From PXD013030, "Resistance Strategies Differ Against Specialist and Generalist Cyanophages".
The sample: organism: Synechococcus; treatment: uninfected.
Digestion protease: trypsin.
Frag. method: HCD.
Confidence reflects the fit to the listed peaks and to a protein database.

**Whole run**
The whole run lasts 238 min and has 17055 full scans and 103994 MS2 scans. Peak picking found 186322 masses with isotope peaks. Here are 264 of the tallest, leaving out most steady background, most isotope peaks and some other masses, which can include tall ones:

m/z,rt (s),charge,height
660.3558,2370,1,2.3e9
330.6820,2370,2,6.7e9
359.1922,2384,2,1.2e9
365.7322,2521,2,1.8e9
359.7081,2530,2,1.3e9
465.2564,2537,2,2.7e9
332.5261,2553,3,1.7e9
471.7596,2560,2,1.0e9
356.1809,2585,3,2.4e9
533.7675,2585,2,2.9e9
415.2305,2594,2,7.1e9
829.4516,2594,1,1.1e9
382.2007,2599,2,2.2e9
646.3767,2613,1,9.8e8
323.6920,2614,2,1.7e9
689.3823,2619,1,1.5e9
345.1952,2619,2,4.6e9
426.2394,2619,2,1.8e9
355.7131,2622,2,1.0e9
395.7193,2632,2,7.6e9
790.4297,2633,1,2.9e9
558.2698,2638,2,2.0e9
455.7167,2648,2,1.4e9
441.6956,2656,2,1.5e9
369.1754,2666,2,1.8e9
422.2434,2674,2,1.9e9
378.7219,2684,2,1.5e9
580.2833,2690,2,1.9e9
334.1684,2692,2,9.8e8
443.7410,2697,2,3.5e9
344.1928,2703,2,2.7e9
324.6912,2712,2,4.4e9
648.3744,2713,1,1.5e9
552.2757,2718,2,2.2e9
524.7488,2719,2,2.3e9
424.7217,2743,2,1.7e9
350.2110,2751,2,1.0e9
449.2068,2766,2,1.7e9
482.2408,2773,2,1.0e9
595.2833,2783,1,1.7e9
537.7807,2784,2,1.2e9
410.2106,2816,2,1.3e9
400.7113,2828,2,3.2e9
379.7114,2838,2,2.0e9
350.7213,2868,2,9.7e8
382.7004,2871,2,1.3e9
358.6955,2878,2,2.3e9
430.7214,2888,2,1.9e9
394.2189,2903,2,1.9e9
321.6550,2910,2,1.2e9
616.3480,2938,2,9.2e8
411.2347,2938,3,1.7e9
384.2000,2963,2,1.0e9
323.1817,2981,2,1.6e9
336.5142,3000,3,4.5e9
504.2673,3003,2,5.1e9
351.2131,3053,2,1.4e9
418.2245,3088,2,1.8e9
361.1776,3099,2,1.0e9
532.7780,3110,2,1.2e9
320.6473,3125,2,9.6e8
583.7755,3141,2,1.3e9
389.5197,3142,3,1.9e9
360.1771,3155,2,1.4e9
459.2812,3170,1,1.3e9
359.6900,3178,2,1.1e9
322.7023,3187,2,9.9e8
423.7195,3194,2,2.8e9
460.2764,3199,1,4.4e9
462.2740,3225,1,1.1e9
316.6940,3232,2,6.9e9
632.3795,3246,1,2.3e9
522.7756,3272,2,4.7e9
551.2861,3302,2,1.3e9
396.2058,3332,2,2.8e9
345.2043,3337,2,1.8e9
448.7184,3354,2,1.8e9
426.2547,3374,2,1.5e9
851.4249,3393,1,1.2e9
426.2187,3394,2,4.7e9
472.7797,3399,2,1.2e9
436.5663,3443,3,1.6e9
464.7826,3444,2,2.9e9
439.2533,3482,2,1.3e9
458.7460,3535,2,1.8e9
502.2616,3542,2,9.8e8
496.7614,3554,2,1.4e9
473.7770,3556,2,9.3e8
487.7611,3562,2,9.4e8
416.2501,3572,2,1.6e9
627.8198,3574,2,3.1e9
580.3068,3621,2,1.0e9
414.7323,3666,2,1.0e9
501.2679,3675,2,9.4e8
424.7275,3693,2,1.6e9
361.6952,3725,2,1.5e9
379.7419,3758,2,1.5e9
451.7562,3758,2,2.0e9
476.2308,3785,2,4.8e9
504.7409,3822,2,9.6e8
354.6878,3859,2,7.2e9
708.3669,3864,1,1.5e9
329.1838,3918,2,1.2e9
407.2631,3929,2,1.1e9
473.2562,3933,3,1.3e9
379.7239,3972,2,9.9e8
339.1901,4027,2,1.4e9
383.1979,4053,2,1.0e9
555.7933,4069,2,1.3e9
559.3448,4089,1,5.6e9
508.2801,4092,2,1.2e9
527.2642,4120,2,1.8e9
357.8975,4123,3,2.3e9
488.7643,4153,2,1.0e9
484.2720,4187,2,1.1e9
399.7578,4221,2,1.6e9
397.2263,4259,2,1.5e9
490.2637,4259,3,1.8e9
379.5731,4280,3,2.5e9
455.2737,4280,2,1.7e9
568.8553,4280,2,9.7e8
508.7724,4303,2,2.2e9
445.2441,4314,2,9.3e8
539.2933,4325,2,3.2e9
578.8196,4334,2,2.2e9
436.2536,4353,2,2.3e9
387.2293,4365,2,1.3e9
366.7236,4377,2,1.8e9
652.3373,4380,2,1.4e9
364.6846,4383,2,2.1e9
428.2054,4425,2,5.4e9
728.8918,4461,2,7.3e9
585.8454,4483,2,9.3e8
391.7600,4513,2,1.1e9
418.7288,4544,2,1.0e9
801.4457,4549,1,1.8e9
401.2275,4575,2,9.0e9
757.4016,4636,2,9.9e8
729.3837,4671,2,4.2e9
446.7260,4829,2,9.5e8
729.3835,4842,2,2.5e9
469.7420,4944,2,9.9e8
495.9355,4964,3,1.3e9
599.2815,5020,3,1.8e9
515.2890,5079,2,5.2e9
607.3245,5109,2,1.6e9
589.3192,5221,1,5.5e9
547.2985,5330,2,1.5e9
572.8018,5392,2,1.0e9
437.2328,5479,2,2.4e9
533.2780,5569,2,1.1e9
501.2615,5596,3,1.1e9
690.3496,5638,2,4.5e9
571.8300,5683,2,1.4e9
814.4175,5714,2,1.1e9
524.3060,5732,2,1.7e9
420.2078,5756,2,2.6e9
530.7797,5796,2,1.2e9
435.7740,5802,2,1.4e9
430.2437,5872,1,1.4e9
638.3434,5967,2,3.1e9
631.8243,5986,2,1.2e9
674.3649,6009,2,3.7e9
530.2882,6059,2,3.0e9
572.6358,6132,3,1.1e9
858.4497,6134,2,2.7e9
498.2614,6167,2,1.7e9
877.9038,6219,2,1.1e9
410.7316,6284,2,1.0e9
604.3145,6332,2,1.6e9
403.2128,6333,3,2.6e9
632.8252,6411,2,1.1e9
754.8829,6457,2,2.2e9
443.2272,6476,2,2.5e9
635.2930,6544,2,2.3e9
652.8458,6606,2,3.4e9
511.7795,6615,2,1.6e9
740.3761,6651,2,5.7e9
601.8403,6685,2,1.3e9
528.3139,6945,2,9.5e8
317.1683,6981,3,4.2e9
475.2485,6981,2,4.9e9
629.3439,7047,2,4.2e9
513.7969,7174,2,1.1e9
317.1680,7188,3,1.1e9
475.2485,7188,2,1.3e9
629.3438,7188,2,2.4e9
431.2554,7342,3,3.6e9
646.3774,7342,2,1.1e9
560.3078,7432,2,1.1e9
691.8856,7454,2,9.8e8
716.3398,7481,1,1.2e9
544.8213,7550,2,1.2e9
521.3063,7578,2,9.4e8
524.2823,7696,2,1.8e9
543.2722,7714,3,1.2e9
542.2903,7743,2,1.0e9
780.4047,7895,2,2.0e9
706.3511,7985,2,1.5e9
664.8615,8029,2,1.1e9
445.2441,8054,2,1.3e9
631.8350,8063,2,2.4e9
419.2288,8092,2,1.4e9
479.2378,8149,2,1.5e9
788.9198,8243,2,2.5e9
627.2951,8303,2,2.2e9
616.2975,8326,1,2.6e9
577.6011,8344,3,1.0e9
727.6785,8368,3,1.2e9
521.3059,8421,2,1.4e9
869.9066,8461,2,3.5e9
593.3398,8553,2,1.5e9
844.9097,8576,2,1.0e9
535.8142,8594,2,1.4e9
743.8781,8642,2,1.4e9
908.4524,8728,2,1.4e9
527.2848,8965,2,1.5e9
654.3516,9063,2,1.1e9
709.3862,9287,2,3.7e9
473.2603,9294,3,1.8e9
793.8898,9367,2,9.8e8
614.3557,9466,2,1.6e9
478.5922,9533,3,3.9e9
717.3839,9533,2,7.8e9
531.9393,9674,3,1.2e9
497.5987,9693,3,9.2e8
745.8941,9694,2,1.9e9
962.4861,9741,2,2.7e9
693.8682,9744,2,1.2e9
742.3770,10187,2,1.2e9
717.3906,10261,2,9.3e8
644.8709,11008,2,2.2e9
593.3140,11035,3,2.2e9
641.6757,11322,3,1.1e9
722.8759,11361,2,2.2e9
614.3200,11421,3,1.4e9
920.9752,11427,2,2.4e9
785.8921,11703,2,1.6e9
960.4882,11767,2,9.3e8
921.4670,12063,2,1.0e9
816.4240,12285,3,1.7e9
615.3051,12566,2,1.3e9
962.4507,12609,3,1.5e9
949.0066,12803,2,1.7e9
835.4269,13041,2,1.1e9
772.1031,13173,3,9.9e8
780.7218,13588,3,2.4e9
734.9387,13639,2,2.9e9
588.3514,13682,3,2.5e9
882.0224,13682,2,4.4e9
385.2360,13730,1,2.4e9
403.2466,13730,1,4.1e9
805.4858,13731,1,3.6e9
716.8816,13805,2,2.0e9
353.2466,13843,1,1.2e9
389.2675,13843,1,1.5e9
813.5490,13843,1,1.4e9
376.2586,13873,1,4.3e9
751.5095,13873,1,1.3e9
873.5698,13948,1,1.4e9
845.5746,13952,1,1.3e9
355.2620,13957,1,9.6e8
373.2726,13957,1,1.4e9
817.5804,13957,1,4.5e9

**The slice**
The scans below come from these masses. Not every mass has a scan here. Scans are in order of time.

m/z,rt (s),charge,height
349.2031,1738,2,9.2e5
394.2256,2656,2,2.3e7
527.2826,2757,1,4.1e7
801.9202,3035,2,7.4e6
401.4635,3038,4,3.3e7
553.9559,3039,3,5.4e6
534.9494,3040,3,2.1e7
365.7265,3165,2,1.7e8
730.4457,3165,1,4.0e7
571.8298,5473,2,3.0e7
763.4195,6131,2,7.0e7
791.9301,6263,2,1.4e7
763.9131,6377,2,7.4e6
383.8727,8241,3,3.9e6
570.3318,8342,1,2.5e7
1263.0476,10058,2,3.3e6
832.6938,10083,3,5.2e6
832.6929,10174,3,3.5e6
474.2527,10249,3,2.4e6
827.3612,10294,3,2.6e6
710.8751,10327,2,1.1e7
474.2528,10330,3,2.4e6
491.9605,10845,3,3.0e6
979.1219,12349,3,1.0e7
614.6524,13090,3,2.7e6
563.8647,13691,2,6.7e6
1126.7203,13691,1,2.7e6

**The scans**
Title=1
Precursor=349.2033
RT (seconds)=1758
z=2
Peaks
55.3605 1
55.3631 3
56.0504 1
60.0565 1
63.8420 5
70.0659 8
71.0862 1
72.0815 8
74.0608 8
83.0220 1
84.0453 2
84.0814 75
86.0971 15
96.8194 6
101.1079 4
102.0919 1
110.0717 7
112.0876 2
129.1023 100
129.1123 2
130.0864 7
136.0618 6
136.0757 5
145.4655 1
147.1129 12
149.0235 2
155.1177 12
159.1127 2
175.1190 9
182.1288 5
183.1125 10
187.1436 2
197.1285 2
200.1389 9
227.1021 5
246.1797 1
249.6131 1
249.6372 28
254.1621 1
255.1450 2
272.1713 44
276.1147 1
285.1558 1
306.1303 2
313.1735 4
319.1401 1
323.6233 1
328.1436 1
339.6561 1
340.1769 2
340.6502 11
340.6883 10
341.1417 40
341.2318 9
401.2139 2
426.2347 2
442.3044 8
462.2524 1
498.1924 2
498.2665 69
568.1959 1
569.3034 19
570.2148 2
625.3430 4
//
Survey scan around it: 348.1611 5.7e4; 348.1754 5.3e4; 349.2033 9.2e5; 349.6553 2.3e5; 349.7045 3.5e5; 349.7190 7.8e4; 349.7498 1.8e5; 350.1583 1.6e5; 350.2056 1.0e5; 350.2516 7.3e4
Best hit: unassigned

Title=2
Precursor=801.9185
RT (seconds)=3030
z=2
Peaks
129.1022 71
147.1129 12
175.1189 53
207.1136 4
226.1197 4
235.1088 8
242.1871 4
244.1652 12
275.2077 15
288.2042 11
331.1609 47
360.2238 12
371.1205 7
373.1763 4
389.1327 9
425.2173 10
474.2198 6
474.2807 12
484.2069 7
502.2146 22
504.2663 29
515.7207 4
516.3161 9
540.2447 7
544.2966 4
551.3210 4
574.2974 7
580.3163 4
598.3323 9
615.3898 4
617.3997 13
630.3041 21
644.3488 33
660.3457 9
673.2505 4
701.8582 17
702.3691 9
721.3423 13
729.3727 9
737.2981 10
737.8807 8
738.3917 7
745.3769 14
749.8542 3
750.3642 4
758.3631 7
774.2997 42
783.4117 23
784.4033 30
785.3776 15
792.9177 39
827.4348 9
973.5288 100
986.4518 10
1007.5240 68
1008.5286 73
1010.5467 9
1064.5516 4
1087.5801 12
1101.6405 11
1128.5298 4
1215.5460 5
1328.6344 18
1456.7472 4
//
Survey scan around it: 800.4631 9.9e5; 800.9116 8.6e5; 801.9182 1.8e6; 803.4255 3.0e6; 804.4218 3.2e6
Best hit: LSDGEKPGSDAASLKK - 99%
Assignments: 129.1022 -> y_1-H2O | 147.1129 -> y_1 | 275.2077 -> y_2 | 373.1763 -> b_4 | 389.1327 -> int. SDGE | 474.2198 -> a_5 | 484.2069 -> b_5-H2O | 502.2146 -> b_5 | 551.3210 -> y_11(2+) | 617.3997 -> y_6 | 630.3041 -> b_6 | 644.3488 -> y_13(2+) | 701.8582 -> y_14(2+) | 745.3769 -> y_15(2+) | 792.9177 -> prec-H2O(2+) | 973.5288 -> y_10 | 986.4518 -> b_10 | 1101.6405 -> y_11 | 1128.5298 -> b_12 | 1215.5460 -> b_13 | 1328.6344 -> b_14 | 1456.7472 -> b_15

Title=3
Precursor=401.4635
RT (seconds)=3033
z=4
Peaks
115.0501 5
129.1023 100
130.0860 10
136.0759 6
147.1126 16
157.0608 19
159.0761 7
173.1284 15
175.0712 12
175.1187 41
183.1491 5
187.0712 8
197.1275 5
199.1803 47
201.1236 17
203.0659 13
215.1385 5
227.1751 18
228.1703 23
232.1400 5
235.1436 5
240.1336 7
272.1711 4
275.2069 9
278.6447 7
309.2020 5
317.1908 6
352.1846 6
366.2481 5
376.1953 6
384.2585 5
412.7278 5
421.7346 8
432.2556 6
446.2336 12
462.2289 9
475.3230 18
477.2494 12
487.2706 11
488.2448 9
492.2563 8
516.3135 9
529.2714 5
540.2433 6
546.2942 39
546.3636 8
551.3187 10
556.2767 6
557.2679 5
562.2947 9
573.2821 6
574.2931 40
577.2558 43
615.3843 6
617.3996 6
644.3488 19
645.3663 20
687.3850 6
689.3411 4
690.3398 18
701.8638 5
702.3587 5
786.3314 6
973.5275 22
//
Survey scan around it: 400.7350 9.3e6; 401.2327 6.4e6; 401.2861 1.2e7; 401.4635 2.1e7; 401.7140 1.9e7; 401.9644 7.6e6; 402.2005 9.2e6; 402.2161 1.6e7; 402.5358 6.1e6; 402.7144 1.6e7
Same neutral mass as scan 2, in a different charge state and at about the same time. Shared peaks include that scan's y_1, y_2, y_6, y_10, y_11(2+), y_13(2+) and y_14(2+).
Best hit: LSDGEKPGSDAASLKK - 99%
Assignments: 129.1023 -> y_1-H2O | 130.0860 -> y_1-NH3 | 147.1126 -> y_1 | 173.1284 -> a_2 | 201.1236 -> b_2 | 275.2069 -> y_2 | 309.2020 -> y_6(2+) | 475.3230 -> y_4 | 487.2706 -> y_10(2+) | 546.3636 -> y_5 | 551.3187 -> y_11(2+) | 617.3996 -> y_6 | 644.3488 -> y_13(2+) | 701.8638 -> y_14(2+) | 973.5275 -> y_10

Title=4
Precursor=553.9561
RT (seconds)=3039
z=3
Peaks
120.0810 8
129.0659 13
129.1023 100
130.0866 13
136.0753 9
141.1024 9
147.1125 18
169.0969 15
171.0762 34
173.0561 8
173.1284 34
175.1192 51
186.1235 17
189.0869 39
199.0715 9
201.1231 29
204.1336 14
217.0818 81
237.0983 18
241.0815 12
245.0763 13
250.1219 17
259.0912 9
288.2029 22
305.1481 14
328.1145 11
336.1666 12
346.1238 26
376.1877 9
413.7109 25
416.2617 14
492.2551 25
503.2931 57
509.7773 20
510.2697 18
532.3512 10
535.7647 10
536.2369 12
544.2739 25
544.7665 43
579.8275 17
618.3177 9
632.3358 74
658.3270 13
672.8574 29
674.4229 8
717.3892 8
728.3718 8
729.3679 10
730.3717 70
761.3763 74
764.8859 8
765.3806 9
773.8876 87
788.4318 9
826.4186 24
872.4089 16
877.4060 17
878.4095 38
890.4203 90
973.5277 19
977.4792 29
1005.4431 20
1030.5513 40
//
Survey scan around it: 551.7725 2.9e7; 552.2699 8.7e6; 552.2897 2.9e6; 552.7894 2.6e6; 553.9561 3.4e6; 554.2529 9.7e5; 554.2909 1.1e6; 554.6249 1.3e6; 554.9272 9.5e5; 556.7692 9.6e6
Against scan 3, this peptide measures about 57.02 Da heavier. The peaks in common include scan 3's b_2 and y_1. Shifted by that mass, divided by the ion's charge: that scan's y_6 to 674.4229, y_10 to 1030.5513, y_11(2+) to 579.8275, y_13(2+) to 672.8574, y_14(2+) to 730.3717.
Best hit: LSDGEKPGSDAASLK[Carbamidomethyl]K - 70%
Assignments: 129.1023 -> y_1-H2O | 130.0866 -> y_1-NH3 | 147.1125 -> y_1 | 173.1284 -> a_2 | 201.1231 -> b_2 | 579.8275 -> y_11(2+) | 672.8574 -> y_13(2+) | 674.4229 -> y_6 | 730.3717 -> y_14(2+) | 764.8859 -> y_15-H2O(2+) | 765.3806 -> y_15-NH3(2+) | 773.8876 -> y_15(2+) | 1030.5513 -> y_10

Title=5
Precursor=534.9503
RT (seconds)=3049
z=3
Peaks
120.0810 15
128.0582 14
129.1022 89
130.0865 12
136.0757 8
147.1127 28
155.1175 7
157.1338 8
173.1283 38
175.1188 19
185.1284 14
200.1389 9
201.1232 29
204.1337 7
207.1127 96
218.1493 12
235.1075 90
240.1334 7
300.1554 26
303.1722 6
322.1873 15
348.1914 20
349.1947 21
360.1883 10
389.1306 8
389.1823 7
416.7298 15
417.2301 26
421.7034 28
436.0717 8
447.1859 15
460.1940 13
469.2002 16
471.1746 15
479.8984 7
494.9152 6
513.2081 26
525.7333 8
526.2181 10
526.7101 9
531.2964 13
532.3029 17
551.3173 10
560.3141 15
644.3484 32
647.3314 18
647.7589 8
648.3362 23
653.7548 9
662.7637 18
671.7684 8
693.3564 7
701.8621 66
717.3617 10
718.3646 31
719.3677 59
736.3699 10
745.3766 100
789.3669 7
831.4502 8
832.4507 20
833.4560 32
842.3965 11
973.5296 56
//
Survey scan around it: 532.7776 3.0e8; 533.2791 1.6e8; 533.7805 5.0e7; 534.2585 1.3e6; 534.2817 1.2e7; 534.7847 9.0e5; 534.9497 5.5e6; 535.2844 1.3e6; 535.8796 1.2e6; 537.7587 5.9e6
The same neutral mass as scan 3, in a different charge state and at about the same time. Recurring here: scan 3's b_2, y_1, y_10, y_11(2+), y_13(2+) and y_14(2+).
Best hit: LSDGEKPGSDAASLKK - 90%
Assignments: 129.1022 -> y_1-H2O | 130.0865 -> y_1-NH3 | 147.1127 -> y_1 | 173.1283 -> a_2 | 201.1232 -> b_2 | 389.1306 -> int. SDGE | 551.3173 -> y_11(2+) | 644.3484 -> y_13(2+) | 701.8621 -> y_14(2+) | 736.3699 -> y_15-H2O(2+) | 745.3766 -> y_15(2+) | 973.5296 -> y_10

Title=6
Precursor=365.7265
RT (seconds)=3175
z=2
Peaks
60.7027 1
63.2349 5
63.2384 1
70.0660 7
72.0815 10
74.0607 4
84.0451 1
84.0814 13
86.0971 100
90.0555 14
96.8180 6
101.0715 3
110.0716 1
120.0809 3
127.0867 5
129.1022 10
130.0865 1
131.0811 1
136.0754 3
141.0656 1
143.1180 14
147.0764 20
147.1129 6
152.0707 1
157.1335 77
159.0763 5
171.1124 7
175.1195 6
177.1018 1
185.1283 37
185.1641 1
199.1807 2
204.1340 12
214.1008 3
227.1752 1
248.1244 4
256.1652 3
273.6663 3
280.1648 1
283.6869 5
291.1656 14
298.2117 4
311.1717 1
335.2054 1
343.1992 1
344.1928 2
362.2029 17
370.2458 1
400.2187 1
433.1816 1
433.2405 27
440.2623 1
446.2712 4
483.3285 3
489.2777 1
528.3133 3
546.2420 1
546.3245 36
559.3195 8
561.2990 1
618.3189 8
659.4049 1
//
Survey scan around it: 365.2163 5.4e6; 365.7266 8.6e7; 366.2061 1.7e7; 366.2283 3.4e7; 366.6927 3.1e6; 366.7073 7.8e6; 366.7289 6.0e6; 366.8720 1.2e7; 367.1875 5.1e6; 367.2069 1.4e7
Best hit: ALLAASGK - 99%
Assignments: 84.0814 -> imm(K-NH3) | 86.0971 -> imm(L/I) | 129.1022 -> y_1-H2O | 130.0865 -> y_1-NH3 | 131.0811 -> int. AS-CO | 141.0656 -> int. AS-H2O | 147.1129 -> y_1 | 157.1335 -> a_2 | 159.0763 -> int. AS | 185.1283 -> b_2 | 199.1807 -> int. LL-CO | 204.1340 -> y_2 | 227.1752 -> int. LL | 256.1652 -> int. LAA | 273.6663 -> y_6(2+) | 291.1656 -> y_3 | 298.2117 -> b_3 | 343.1992 -> int. LAAS | 344.1928 -> y_4-H2O | 362.2029 -> y_4 | 433.2405 -> y_5 | 528.3133 -> y_6-H2O | 546.3245 -> y_6 | 659.4049 -> y_7

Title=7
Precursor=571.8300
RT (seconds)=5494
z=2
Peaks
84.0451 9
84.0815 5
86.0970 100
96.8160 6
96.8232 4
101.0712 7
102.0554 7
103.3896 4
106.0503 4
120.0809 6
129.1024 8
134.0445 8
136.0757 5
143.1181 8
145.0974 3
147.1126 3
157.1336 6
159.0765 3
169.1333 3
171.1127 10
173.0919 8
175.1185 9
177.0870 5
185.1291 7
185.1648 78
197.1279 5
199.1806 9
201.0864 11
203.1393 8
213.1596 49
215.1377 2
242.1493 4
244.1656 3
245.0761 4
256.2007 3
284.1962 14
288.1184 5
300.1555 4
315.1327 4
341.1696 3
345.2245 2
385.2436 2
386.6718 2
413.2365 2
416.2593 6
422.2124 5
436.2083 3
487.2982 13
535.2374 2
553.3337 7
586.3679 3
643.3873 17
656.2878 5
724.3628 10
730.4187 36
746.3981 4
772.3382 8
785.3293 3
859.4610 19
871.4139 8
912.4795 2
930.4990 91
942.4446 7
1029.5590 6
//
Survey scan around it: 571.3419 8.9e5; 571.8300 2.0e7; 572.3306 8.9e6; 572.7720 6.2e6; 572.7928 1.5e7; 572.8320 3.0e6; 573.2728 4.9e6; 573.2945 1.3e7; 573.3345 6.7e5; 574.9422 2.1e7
Best hit: IVAESGVAAGIR - 99%
Assignments: 84.0451 -> imm(E-H2O) | 86.0970 -> imm(L/I) | 102.0554 -> imm(E) | 143.1181 -> int. VA-CO | 171.1127 -> int. VA | 173.0919 -> int. AE-CO | 175.1185 -> y_1 | 185.1648 -> a_2 | 201.0864 -> int. AE | 213.1596 -> b_2 | 242.1493 -> int. VAA | 256.2007 -> a_3 | 284.1962 -> b_3 | 288.1184 -> int. AES | 300.1555 -> int. VAE | 345.2245 -> y_3 | 385.2436 -> a_4 | 413.2365 -> b_4 | 416.2593 -> y_4 | 487.2982 -> y_5 | 586.3679 -> y_6 | 643.3873 -> y_7 | 730.4187 -> y_8 | 859.4610 -> y_9 | 912.4795 -> y_10-H2O | 930.4990 -> y_10 | 1029.5590 -> y_11

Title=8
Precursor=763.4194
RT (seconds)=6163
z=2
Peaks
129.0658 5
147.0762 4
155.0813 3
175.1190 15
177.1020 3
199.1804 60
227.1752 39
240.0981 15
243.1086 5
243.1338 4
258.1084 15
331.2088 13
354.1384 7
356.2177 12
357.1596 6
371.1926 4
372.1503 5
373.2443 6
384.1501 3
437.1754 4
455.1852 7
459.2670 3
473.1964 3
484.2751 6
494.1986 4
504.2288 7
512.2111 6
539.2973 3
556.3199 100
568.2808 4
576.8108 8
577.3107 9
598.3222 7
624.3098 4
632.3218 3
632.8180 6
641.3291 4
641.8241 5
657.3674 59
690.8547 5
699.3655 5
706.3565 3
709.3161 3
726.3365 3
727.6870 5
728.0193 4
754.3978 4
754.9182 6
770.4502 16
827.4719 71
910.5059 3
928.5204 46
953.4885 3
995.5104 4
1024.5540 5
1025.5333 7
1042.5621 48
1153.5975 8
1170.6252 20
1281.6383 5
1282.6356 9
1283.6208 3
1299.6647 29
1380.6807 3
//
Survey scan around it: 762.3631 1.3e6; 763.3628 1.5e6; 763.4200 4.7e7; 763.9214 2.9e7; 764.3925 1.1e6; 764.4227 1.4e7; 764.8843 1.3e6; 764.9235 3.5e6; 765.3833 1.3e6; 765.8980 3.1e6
Best hit: LIEQNTGLTPQGVR - 99%
Assignments: 175.1190 -> y_1 | 199.1804 -> a_2 | 227.1752 -> b_2 | 240.0981 -> int. EQ-H2O | 243.1086 -> int. QN | 243.1338 -> int. IE | 258.1084 -> int. EQ | 331.2088 -> y_3 | 354.1384 -> int. EQN-H2O | 356.2177 -> b_3 | 371.1926 -> int. IEQ | 372.1503 -> int. EQN | 459.2670 -> y_4 | 473.1964 -> int. EQNT | 484.2751 -> b_4 | 539.2973 -> y_5-NH3 | 556.3199 -> y_5 | 576.8108 -> y_11-H2O(2+) | 577.3107 -> y_11-H2O(2+)+i | 598.3222 -> b_5 | 641.3291 -> y_12-H2O(2+) | 641.8241 -> y_12-NH3(2+) | 657.3674 -> y_6 | 699.3655 -> b_6 | 770.4502 -> y_7 | 827.4719 -> y_8 | 910.5059 -> y_9-H2O | 928.5204 -> y_9 | 953.4885 -> b_9-NH3 | 1024.5540 -> y_10-H2O | 1025.5333 -> y_10-NH3 | 1042.5621 -> y_10 | 1153.5975 -> y_11-NH3 | 1170.6252 -> y_11 | 1282.6356 -> y_12-NH3 | 1299.6647 -> y_12

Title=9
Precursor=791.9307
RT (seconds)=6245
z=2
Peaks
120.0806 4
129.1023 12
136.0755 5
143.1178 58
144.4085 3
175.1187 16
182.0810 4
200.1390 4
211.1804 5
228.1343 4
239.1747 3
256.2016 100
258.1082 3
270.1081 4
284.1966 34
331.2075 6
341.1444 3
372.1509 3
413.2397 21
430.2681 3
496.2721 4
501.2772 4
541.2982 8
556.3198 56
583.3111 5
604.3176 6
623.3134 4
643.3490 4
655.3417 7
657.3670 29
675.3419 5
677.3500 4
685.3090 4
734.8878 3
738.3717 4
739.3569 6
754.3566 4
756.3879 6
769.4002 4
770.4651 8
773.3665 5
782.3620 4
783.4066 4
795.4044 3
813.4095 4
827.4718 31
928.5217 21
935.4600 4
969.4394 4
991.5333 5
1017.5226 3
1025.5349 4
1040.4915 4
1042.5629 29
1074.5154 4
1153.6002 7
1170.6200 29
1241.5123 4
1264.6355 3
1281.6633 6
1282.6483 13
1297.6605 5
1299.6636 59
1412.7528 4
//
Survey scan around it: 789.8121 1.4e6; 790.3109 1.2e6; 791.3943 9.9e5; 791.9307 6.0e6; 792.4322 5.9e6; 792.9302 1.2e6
Against scan 8, the neutral mass is about 57.02 Da heavier. The peaks in common include scan 8's y_3, y_5, y_6, y_8, y_9, y_10, y_11 and y_12. Shifted by that mass: scan 8's b_2 to 284.1966, b_3 to 413.2397, b_4 to 541.2982, b_5 to 655.3417, b_6 to 756.3879.
Best hit: [Carbamidomethyl]-LIEQNTGLTPQGVR - 85%
Assignments: 143.1178 -> a_1 | 175.1187 -> y_1 | 256.2016 -> a_2 | 258.1082 -> int. EQ | 284.1966 -> b_2 | 331.2075 -> y_3 | 372.1509 -> int. EQN | 413.2397 -> b_3 | 541.2982 -> b_4 | 556.3198 -> y_5 | 655.3417 -> b_5 | 657.3670 -> y_6 | 738.3717 -> b_6-H2O | 739.3569 -> b_6-NH3 | 756.3879 -> b_6 | 795.4044 -> b_7-H2O | 813.4095 -> b_7 | 827.4718 -> y_8 | 928.5217 -> y_9 | 1025.5349 -> y_10-NH3 | 1042.5629 -> y_10 | 1153.6002 -> y_11-NH3 | 1170.6200 -> y_11 | 1281.6633 -> y_12-H2O | 1282.6483 -> y_12-NH3 | 1299.6636 -> y_12 | 1412.7528 -> y_13

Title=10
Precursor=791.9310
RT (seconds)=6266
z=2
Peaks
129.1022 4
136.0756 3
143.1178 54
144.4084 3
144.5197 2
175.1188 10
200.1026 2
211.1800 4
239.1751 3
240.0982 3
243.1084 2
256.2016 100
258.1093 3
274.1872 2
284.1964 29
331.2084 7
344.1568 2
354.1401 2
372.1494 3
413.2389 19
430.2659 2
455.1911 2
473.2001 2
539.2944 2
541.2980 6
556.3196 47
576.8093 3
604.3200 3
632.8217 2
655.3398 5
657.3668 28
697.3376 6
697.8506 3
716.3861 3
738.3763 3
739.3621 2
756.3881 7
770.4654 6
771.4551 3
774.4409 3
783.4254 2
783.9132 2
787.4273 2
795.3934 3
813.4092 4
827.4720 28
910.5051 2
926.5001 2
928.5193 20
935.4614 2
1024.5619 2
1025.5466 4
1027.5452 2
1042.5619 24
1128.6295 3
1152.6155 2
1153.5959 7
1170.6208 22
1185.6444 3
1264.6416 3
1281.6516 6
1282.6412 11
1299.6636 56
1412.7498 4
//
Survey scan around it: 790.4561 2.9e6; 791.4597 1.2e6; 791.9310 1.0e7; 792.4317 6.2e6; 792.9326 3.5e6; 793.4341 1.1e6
Same precursor as scan 9 and at about the same time. Shared peaks include that scan's y_5, y_6, y_8, y_9, y_10, y_11, y_12 and y_13.
Best hit: [Carbamidomethyl]-LIEQNTGLTPQGVR - 80%
Assignments: 143.1178 -> a_1 | 175.1188 -> y_1 | 240.0982 -> int. EQ-H2O | 243.1084 -> int. QN | 256.2016 -> a_2 | 258.1093 -> int. EQ | 274.1872 -> y_2 | 284.1964 -> b_2 | 331.2084 -> y_3 | 344.1568 -> int. QNT | 354.1401 -> int. EQN-H2O | 372.1494 -> int. EQN | 413.2389 -> b_3 | 473.2001 -> int. EQNT | 539.2944 -> y_5-NH3 | 541.2980 -> b_4 | 556.3196 -> y_5 | 576.8093 -> y_11-H2O(2+) | 655.3398 -> b_5 | 657.3668 -> y_6 | 738.3763 -> b_6-H2O | 739.3621 -> b_6-NH3 | 756.3881 -> b_6 | 795.3934 -> b_7-H2O | 813.4092 -> b_7 | 827.4720 -> y_8 | 910.5051 -> y_9-H2O | 926.5001 -> b_8 | 928.5193 -> y_9 | 1024.5619 -> y_10-H2O | 1027.5452 -> b_9 | 1042.5619 -> y_10 | 1152.6155 -> y_11-H2O | 1153.5959 -> y_11-NH3 | 1170.6208 -> y_11 | 1281.6516 -> y_12-H2O | 1282.6412 -> y_12-NH3 | 1299.6636 -> y_12 | 1412.7498 -> y_13

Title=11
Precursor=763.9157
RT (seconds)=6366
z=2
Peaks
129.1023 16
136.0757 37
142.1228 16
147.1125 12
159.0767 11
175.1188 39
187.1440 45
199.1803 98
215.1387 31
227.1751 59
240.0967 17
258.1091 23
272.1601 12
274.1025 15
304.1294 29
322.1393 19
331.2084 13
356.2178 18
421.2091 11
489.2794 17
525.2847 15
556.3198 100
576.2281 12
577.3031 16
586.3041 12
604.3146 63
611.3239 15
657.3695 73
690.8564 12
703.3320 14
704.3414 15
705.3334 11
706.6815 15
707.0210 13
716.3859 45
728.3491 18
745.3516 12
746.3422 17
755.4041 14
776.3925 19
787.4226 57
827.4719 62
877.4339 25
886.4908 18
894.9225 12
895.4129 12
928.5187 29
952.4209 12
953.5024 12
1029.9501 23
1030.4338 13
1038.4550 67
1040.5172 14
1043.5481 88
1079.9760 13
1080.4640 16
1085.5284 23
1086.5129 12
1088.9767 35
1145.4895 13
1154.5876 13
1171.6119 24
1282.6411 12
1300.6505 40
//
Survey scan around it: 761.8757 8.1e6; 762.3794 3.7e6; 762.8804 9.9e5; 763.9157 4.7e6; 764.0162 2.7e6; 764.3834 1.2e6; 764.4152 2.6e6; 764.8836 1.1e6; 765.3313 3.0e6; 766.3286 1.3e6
Relative to scan 8, this peptide measures about 0.99 Da heavier. Recurring here: that scan's b_2, b_3, y_1, y_3, y_5, y_6, y_8 and y_9. Shifted by that mass: that scan's y_10 to 1043.5481, y_11 to 1171.6119, y_12 to 1300.6505.
Best hit: LIEQN[Deamidated]TGLTPQGVR - 99%
Assignments: 159.0767 -> int. TG | 175.1188 -> y_1 | 187.1440 -> int. LT-CO | 199.1803 -> a_2 | 215.1387 -> int. LT | 227.1751 -> b_2 | 240.0967 -> int. EQ-H2O | 258.1091 -> int. EQ | 272.1601 -> int. TGL | 274.1025 -> int. N[Deamidated]TG | 331.2084 -> y_3 | 356.2178 -> b_3 | 556.3198 -> y_5 | 577.3031 -> y_11-H2O(2+) | 586.3041 -> y_11(2+) | 657.3695 -> y_6 | 755.4041 -> prec-NH3(2+) | 827.4719 -> y_8 | 928.5187 -> y_9 | 1043.5481 -> y_10 | 1154.5876 -> y_11-NH3 | 1171.6119 -> y_11 | 1282.6411 -> y_12-H2O | 1300.6505 -> y_12

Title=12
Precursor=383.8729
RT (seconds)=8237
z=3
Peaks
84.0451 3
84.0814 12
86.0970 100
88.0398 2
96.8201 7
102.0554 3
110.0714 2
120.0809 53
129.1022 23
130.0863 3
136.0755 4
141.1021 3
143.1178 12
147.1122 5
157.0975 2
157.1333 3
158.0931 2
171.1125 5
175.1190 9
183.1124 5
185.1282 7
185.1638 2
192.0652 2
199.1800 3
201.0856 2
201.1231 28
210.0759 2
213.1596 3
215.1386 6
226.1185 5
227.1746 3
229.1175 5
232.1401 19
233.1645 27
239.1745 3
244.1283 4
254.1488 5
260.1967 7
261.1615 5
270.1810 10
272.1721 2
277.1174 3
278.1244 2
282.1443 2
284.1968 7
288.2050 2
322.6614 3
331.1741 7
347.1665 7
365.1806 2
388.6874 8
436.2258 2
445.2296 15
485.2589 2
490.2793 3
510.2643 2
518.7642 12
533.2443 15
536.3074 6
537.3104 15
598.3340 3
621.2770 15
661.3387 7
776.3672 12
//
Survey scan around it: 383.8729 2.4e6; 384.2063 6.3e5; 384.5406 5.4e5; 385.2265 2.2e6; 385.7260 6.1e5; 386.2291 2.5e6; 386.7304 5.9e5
Best hit: LFLDKWDGR - 99%
Assignments: 84.0814 -> imm(K-NH3) | 86.0970 -> imm(L/I) | 88.0398 -> imm(D) | 120.0809 -> imm(F) | 158.0931 -> y_1-NH3 | 175.1190 -> y_1 | 201.1231 -> int. LD-CO | 229.1175 -> int. LD | 232.1401 -> y_2 | 233.1645 -> a_2 | 244.1283 -> int. DK | 261.1615 -> b_2 | 322.6614 -> y_5-NH3(2+) | 331.1741 -> y_5(2+) | 347.1665 -> y_3 | 388.6874 -> y_6(2+) | 436.2258 -> y_7-H2O(2+) | 445.2296 -> y_7(2+) | 518.7642 -> y_8(2+) | 533.2443 -> y_4 | 661.3387 -> y_5 | 776.3672 -> y_6

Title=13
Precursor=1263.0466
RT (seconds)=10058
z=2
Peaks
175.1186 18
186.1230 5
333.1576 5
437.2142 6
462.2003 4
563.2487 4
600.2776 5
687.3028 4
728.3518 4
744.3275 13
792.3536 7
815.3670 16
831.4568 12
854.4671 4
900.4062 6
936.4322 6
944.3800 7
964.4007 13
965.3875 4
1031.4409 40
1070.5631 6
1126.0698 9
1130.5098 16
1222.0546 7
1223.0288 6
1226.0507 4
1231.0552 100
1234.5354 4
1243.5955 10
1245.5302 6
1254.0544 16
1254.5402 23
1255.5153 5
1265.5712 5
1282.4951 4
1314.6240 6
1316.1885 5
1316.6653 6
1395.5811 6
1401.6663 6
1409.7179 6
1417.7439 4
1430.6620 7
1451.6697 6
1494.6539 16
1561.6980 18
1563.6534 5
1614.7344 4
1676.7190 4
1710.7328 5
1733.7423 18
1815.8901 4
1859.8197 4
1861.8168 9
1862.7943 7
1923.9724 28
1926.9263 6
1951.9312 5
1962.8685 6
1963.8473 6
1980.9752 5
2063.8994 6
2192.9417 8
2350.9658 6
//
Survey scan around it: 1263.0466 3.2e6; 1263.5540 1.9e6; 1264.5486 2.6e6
Best hit: [Carbamidomethyl]-KM[Oxidation]ETTQGDC[Carbamidomethyl]SALVSEAGSYFDR - 55%; else K[Carbamidomethyl]M[Oxidation]ETTQGDC[Carbamidomethyl]SALVSEAGSYFDR - 35%
The fragments leave the site open.
Assignments, assuming the first: 175.1186 -> y_1 | 186.1230 -> b_1 | 333.1576 -> b_2 | 437.2142 -> y_3 | 462.2003 -> b_3 | 563.2487 -> b_4 | 600.2776 -> y_4 | 687.3028 -> y_5 | 728.3518 -> b_6-CH4SO | 744.3275 -> y_6 | 792.3536 -> b_6 | 815.3670 -> y_7 | 900.4062 -> b_8-CH4SO | 964.4007 -> b_8 | 1031.4409 -> y_9 | 1130.5098 -> y_10 | 1231.0552 -> prec-CH4SO(2+) | 1243.5955 -> y_11 | 1254.0544 -> prec-H2O(2+) | 1254.5402 -> prec-NH3(2+) | 1282.4951 -> b_11 | 1314.6240 -> y_12 | 1395.5811 -> b_12 | 1401.6663 -> y_13 | 1430.6620 -> b_13-CH4SO | 1494.6539 -> b_13 | 1561.6980 -> y_14 | 1676.7190 -> y_15 | 1710.7328 -> b_15 | 1733.7423 -> y_16 | 1861.8168 -> y_17 | 1962.8685 -> y_18 | 2063.8994 -> y_19 | 2192.9417 -> y_20 | 2350.9658 -> b_21

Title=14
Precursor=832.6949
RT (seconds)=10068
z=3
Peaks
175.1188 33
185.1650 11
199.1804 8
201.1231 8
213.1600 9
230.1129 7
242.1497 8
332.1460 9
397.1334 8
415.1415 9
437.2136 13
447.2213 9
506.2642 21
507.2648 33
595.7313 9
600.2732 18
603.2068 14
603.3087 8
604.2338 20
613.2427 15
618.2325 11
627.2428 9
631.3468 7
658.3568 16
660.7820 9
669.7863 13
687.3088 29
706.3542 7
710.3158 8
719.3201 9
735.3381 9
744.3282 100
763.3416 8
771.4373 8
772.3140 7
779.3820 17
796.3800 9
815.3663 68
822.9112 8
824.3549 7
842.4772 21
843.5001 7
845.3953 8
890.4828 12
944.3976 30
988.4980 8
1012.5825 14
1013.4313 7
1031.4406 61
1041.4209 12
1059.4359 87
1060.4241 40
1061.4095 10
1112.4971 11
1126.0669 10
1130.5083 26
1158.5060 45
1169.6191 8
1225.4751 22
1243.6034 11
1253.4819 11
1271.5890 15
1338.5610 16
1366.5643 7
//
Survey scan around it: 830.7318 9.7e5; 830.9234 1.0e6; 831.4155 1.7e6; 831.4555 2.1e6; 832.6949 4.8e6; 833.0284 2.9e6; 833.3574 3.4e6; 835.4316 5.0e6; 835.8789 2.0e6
Best hit: KM[Oxidation]ETTQGDC[Carbamidomethyl]SALVS[Formyl]EAGSYFDR - 90%
Assignments: 175.1188 -> y_1 | 185.1650 -> int. LV-CO | 213.1600 -> int. LV | 230.1129 -> int. TQ | 332.1460 -> int. ETT | 437.2136 -> y_3 | 600.2732 -> y_4 | 604.2338 -> b_11-H2O(2+) | 613.2427 -> b_11(2+) | 660.7820 -> b_12-H2O(2+) | 669.7863 -> b_12(2+) | 687.3088 -> y_5 | 710.3158 -> b_13-H2O(2+) | 719.3201 -> b_13(2+) | 735.3381 -> b_6 | 744.3282 -> y_6 | 815.3663 -> y_7 | 1041.4209 -> y_9-H2O | 1059.4359 -> y_9 | 1158.5060 -> y_10 | 1225.4751 -> b_11 | 1271.5890 -> y_11 | 1338.5610 -> b_12

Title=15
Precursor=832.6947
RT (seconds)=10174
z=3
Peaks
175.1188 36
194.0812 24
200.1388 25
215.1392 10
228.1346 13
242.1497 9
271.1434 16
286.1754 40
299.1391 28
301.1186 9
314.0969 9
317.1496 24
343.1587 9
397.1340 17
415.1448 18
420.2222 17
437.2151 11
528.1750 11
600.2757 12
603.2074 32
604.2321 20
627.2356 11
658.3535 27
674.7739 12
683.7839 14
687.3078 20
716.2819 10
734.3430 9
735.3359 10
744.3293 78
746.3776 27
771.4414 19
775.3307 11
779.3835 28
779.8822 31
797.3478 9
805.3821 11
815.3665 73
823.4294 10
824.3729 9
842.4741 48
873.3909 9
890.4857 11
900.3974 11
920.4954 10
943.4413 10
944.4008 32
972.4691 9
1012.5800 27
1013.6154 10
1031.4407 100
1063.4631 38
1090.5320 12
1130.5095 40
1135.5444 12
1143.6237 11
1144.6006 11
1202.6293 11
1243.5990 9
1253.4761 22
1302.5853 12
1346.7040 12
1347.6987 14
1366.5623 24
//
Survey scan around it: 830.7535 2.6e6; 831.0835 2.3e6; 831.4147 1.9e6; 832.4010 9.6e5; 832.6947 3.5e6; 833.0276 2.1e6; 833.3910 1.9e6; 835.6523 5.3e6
The same precursor as scan 14, but 2 min later. A modification may sit on another residue here, which would move the fragments between the two sites. Recurring here: that scan's b_6, y_1, y_3, y_4, y_5, y_6 and y_7.
Best hit: KM[Oxidation]ETTQGDC[Carbamidomethyl]S[Formyl]ALVSEAGSYFDR - 80%
Assignments: 175.1188 -> y_1 | 437.2151 -> y_3 | 600.2757 -> y_4 | 627.2356 -> b_11(2+) | 674.7739 -> b_12-H2O(2+) | 683.7839 -> b_12(2+) | 687.3078 -> y_5 | 735.3359 -> b_6 | 744.3293 -> y_6 | 775.3307 -> b_7-NH3 | 815.3665 -> y_7 | 944.4008 -> y_8 | 1031.4407 -> y_9 | 1130.5095 -> y_10 | 1243.5990 -> y_11 | 1253.4761 -> b_11 | 1366.5623 -> b_12

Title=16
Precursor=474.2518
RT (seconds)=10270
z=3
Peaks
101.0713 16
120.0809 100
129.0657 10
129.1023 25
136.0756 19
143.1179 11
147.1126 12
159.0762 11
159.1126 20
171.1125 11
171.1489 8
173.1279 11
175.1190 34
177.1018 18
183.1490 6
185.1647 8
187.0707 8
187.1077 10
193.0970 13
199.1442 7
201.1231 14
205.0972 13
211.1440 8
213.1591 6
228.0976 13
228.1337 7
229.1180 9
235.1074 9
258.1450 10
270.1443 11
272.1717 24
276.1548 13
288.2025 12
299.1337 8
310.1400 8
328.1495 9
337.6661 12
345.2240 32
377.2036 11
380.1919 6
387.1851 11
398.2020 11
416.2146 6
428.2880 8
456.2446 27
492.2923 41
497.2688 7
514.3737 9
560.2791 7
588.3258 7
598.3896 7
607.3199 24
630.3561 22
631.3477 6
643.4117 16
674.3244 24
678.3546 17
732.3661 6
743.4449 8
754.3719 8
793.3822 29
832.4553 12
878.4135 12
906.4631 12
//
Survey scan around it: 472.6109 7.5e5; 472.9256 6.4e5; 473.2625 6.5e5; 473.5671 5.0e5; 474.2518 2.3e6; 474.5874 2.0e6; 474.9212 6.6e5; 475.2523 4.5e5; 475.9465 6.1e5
Best hit: GASTVVLDADFGLR - 99%
Assignments: 101.0713 -> a_2 | 120.0809 -> imm(F) | 129.0657 -> b_2 | 175.1190 -> y_1 | 288.2025 -> y_2 | 299.1337 -> b_4-H2O | 345.2240 -> y_3 | 398.2020 -> b_5-H2O | 416.2146 -> b_5 | 492.2923 -> y_4 | 497.2688 -> b_6-H2O | 607.3199 -> y_5 | 678.3546 -> y_6 | 793.3822 -> y_7 | 906.4631 -> y_8

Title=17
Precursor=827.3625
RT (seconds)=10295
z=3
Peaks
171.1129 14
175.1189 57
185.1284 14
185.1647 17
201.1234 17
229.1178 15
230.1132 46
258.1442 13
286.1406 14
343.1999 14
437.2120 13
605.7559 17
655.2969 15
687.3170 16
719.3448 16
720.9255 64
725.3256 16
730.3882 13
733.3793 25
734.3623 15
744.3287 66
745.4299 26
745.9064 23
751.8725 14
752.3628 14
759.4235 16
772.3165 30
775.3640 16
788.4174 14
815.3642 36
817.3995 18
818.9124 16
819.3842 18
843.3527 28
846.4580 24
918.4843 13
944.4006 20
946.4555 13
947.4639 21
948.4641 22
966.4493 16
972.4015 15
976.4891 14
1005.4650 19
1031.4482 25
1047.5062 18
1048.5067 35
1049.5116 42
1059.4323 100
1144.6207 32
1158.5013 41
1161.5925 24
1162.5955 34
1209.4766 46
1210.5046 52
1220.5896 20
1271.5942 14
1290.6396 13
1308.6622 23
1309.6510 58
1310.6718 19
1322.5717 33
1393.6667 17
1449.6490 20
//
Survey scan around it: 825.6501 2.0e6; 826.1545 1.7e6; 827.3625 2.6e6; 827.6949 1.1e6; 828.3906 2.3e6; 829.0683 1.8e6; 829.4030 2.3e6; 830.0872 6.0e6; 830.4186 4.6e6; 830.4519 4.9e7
Best hit: unassigned

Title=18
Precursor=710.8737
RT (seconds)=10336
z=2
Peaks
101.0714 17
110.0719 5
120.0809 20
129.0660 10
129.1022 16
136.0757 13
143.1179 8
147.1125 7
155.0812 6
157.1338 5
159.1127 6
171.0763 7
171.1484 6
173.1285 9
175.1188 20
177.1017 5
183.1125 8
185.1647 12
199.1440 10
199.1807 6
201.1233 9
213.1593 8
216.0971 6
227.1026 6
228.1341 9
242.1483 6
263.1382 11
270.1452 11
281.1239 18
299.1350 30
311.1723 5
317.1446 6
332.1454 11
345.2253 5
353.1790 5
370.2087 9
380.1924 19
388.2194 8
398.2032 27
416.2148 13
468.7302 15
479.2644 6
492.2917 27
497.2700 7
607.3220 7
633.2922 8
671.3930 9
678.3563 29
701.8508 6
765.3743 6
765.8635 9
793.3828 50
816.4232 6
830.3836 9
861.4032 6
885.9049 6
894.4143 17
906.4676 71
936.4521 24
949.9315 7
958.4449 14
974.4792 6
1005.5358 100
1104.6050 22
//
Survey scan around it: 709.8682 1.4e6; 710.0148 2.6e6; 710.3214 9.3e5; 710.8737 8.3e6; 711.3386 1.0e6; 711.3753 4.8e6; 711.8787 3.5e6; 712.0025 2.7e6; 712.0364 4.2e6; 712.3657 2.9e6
Same neutral mass as scan 16, in a different charge state. Recurring here: that scan's b_5, y_1, y_3, y_4, y_5, y_6, y_7 and y_8.
Best hit: GASTVVLDADFGLR - 99%
Assignments: 101.0714 -> a_2 | 120.0809 -> imm(F) | 129.0660 -> b_2 | 171.1484 -> int. VV-CO | 173.1285 -> int. TV-CO | 175.1188 -> y_1 | 183.1125 -> int. TV-H2O | 185.1647 -> int. VL-CO | 199.1440 -> int. VV | 201.1233 -> int. TV | 213.1593 -> int. VL | 216.0971 -> b_3 | 299.1350 -> b_4-H2O | 317.1446 -> b_4 | 345.2253 -> y_3 | 388.2194 -> a_5 | 398.2032 -> b_5-H2O | 416.2148 -> b_5 | 492.2917 -> y_4 | 497.2700 -> b_6-H2O | 607.3220 -> y_5 | 678.3563 -> y_6 | 793.3828 -> y_7 | 906.4676 -> y_8 | 1005.5358 -> y_9 | 1104.6050 -> y_10

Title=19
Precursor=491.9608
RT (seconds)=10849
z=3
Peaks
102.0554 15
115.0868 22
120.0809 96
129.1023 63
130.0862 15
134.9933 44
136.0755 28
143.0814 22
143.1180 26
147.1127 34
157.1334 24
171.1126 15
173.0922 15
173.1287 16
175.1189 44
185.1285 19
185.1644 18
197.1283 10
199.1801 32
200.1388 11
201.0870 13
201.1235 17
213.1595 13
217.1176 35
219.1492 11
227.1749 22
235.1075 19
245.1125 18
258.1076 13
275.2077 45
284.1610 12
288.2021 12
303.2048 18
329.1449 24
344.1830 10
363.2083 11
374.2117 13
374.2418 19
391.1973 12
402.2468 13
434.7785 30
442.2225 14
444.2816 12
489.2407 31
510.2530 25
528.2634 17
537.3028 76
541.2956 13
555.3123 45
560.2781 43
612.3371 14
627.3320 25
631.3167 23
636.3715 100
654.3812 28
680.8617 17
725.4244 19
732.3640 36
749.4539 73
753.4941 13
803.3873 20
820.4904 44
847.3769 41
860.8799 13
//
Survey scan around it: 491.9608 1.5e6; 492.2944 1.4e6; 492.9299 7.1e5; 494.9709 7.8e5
Best hit: ILAEQVAIVYAGVK - 99%
Assignments: 102.0554 -> imm(E) | 129.1023 -> y_1-H2O | 130.0862 -> y_1-NH3 | 136.0755 -> imm(Y) | 147.1127 -> y_1 | 199.1801 -> a_2 | 227.1749 -> b_2 | 303.2048 -> y_3 | 329.1449 -> int. AEQ | 374.2418 -> y_4 | 391.1973 -> int. VYAG | 537.3028 -> y_5 | 555.3123 -> b_5 | 636.3715 -> y_6 | 654.3812 -> b_6 | 725.4244 -> b_7 | 749.4539 -> y_7 | 820.4904 -> y_8

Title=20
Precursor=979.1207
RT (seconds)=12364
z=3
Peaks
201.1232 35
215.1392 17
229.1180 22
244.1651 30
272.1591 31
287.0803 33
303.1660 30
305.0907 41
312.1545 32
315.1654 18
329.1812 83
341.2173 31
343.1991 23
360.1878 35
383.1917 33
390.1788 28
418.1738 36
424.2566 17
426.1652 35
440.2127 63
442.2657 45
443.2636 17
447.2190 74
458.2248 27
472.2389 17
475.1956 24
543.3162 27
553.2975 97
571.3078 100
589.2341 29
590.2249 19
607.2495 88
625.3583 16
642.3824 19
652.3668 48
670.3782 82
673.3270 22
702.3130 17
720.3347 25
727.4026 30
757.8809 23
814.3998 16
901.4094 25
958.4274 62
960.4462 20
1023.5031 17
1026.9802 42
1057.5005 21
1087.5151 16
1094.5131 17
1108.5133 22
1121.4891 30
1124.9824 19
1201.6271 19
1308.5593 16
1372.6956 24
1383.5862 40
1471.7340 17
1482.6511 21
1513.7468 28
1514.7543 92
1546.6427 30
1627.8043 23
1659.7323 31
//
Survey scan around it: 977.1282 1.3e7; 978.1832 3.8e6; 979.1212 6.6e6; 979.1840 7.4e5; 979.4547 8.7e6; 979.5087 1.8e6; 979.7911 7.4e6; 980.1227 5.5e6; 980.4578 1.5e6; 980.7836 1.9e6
Best hit: EVTAGLVGPDAGKEM[Oxidation]GVYFDYIC[Carbamidomethyl]SGLGN - 90%
Assignments: 201.1232 -> a_2 | 229.1180 -> b_2 | 272.1591 -> int. VTA | 287.0803 -> int. C[Carbamidomethyl]SG-H2O | 303.1660 -> y_3 | 305.0907 -> int. C[Carbamidomethyl]SG | 312.1545 -> b_3-H2O | 315.1654 -> int. GKE | 329.1812 -> int. VTAG | 341.2173 -> int. AGLV | 343.1991 -> int. TAGL | 360.1878 -> y_4 | 383.1917 -> b_4-H2O | 418.1738 -> int. IC[Carbamidomethyl]SG | 426.1652 -> int. YFD | 440.2127 -> b_5-H2O | 447.2190 -> y_5 | 458.2248 -> b_5 | 543.3162 -> a_6 | 553.2975 -> b_6-H2O | 571.3078 -> b_6 | 589.2341 -> y_6-H2O | 590.2249 -> y_6-NH3 | 607.2495 -> y_6 | 642.3824 -> a_7 | 652.3668 -> b_7-H2O | 670.3782 -> b_7 | 720.3347 -> y_7 | 727.4026 -> b_8 | 814.3998 -> b_17(2+) | 1026.9802 -> b_20(2+) | 1108.5133 -> b_21(2+) | 1124.9824 -> y_21-NH3(2+) | 1308.5593 -> y_11 | 1627.8043 -> b_17

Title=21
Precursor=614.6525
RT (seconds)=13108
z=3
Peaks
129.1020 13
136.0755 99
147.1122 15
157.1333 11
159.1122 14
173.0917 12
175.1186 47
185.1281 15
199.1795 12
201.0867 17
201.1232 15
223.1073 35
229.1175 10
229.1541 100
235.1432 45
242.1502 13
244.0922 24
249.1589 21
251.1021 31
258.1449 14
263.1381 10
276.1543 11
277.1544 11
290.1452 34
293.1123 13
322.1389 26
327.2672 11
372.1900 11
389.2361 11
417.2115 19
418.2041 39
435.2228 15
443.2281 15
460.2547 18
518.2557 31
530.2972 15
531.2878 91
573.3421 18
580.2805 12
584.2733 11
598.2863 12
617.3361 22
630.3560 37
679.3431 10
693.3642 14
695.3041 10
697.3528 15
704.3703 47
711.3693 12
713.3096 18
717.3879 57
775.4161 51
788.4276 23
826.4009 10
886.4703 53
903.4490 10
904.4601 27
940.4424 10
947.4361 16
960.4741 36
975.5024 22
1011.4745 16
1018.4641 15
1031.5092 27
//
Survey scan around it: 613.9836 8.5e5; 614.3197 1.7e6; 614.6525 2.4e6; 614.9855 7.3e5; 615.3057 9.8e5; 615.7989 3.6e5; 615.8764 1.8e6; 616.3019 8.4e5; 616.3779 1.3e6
Best hit: QLFAIYEAEASDLIEK with an M+2 precursor - 99%
Assignments: 129.1020 -> y_1-H2O | 136.0755 -> imm(Y) | 147.1122 -> y_1 | 242.1502 -> b_2 | 258.1449 -> y_2-H2O | 276.1543 -> y_2 | 372.1900 -> b_3-NH3 | 389.2361 -> y_3 | 443.2281 -> b_4-NH3 | 460.2547 -> b_4 | 573.3421 -> b_5 | 704.3703 -> y_6 | 775.4161 -> y_7 | 904.4601 -> y_8 | 975.5024 -> y_9
Likely interfering peptide: YVSYALLAGDASVLQDR (3+), giving 175.1186 -> y_1 | 263.1381 -> b_2 | 290.1452 -> y_2 | 418.2041 -> y_3 | 531.2878 -> y_4 | 584.2733 -> b_5 | 630.3560 -> y_5 | 697.3528 -> b_6 | 717.3879 -> y_6 | 788.4276 -> y_7 | 903.4490 -> y_8 | 960.4741 -> y_9 | 1031.5092 -> y_10

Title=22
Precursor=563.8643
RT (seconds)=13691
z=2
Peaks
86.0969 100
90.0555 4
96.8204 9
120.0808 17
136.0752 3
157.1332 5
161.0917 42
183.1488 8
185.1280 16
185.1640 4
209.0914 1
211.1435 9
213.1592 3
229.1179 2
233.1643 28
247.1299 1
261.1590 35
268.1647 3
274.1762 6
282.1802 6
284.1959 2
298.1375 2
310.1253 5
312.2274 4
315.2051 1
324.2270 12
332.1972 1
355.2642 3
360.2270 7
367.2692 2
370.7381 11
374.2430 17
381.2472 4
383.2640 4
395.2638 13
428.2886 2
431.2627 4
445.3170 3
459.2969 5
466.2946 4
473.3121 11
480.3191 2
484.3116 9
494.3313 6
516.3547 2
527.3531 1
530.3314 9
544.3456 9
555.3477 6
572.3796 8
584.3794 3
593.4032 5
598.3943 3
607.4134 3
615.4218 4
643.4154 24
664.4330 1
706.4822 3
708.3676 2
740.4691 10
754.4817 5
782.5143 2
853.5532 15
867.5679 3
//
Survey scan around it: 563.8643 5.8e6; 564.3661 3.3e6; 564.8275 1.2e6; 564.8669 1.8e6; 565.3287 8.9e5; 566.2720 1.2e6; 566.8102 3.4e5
Best hit: LFLVVAPILAA - 99%
Assignments: 86.0969 -> imm(L/I) | 90.0555 -> y_1 | 120.0808 -> imm(F) | 157.1332 -> int. LA-CO | 161.0917 -> y_2 | 183.1488 -> int. PI-CO | 185.1280 -> int. LA | 185.1640 -> int. LV-CO | 211.1435 -> int. PI | 213.1592 -> int. LV | 233.1643 -> a_2 | 261.1590 -> b_2 | 268.1647 -> int. VAP | 274.1762 -> y_3 | 282.1802 -> int. API | 312.2274 -> int. LVV | 324.2270 -> int. PIL | 360.2270 -> int. FLV | 374.2430 -> b_3 | 381.2472 -> int. VAPI | 383.2640 -> int. LVVA | 395.2638 -> int. APIL | 445.3170 -> a_4 | 459.2969 -> int. FLVV | 473.3121 -> b_4 | 484.3116 -> y_5 | 555.3477 -> y_6 | 572.3796 -> b_5 | 615.4218 -> a_6 | 643.4154 -> b_6 | 740.4691 -> b_7 | 853.5532 -> b_8

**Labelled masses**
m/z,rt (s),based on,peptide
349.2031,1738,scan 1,unknown
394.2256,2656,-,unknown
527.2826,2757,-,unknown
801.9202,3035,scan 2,LSDGEKPGSDAASLKK
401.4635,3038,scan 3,LSDGEKPGSDAASLKK
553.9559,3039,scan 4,LSDGEKPGSDAASLK[Carbamidomethyl]K (uncertain)
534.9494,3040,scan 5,LSDGEKPGSDAASLKK
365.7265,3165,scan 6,ALLAASGK
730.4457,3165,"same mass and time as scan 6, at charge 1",ALLAASGK
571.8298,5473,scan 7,IVAESGVAAGIR
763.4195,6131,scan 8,LIEQNTGLTPQGVR
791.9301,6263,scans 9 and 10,[Carbamidomethyl]-LIEQNTGLTPQGVR
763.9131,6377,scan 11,LIEQN[Deamidated]TGLTPQGVR
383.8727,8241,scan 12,LFLDKWDGR
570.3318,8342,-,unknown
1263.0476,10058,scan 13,[Carbamidomethyl]-KM[Oxidation]ETTQGDC[Carbamidomethyl]SALVSEAGSYFDR (site uncertain)
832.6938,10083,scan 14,KM[Oxidation]ETTQGDC[Carbamidomethyl]SALVS[Formyl]EAGSYFDR
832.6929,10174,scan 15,KM[Oxidation]ETTQGDC[Carbamidomethyl]S[Formyl]ALVSEAGSYFDR (uncertain)
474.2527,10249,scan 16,GASTVVLDADFGLR
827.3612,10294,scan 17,unknown
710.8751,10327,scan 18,GASTVVLDADFGLR
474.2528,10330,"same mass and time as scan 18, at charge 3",GASTVVLDADFGLR
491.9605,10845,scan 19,ILAEQVAIVYAGVK
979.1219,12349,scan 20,EVTAGLVGPDAGKEM[Oxidation]GVYFDYIC[Carbamidomethyl]SGLGN
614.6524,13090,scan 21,QLFAIYEAEASDLIEK with an M+2 precursor
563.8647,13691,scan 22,LFLVVAPILAA
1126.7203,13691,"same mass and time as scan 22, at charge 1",LFLVVAPILAA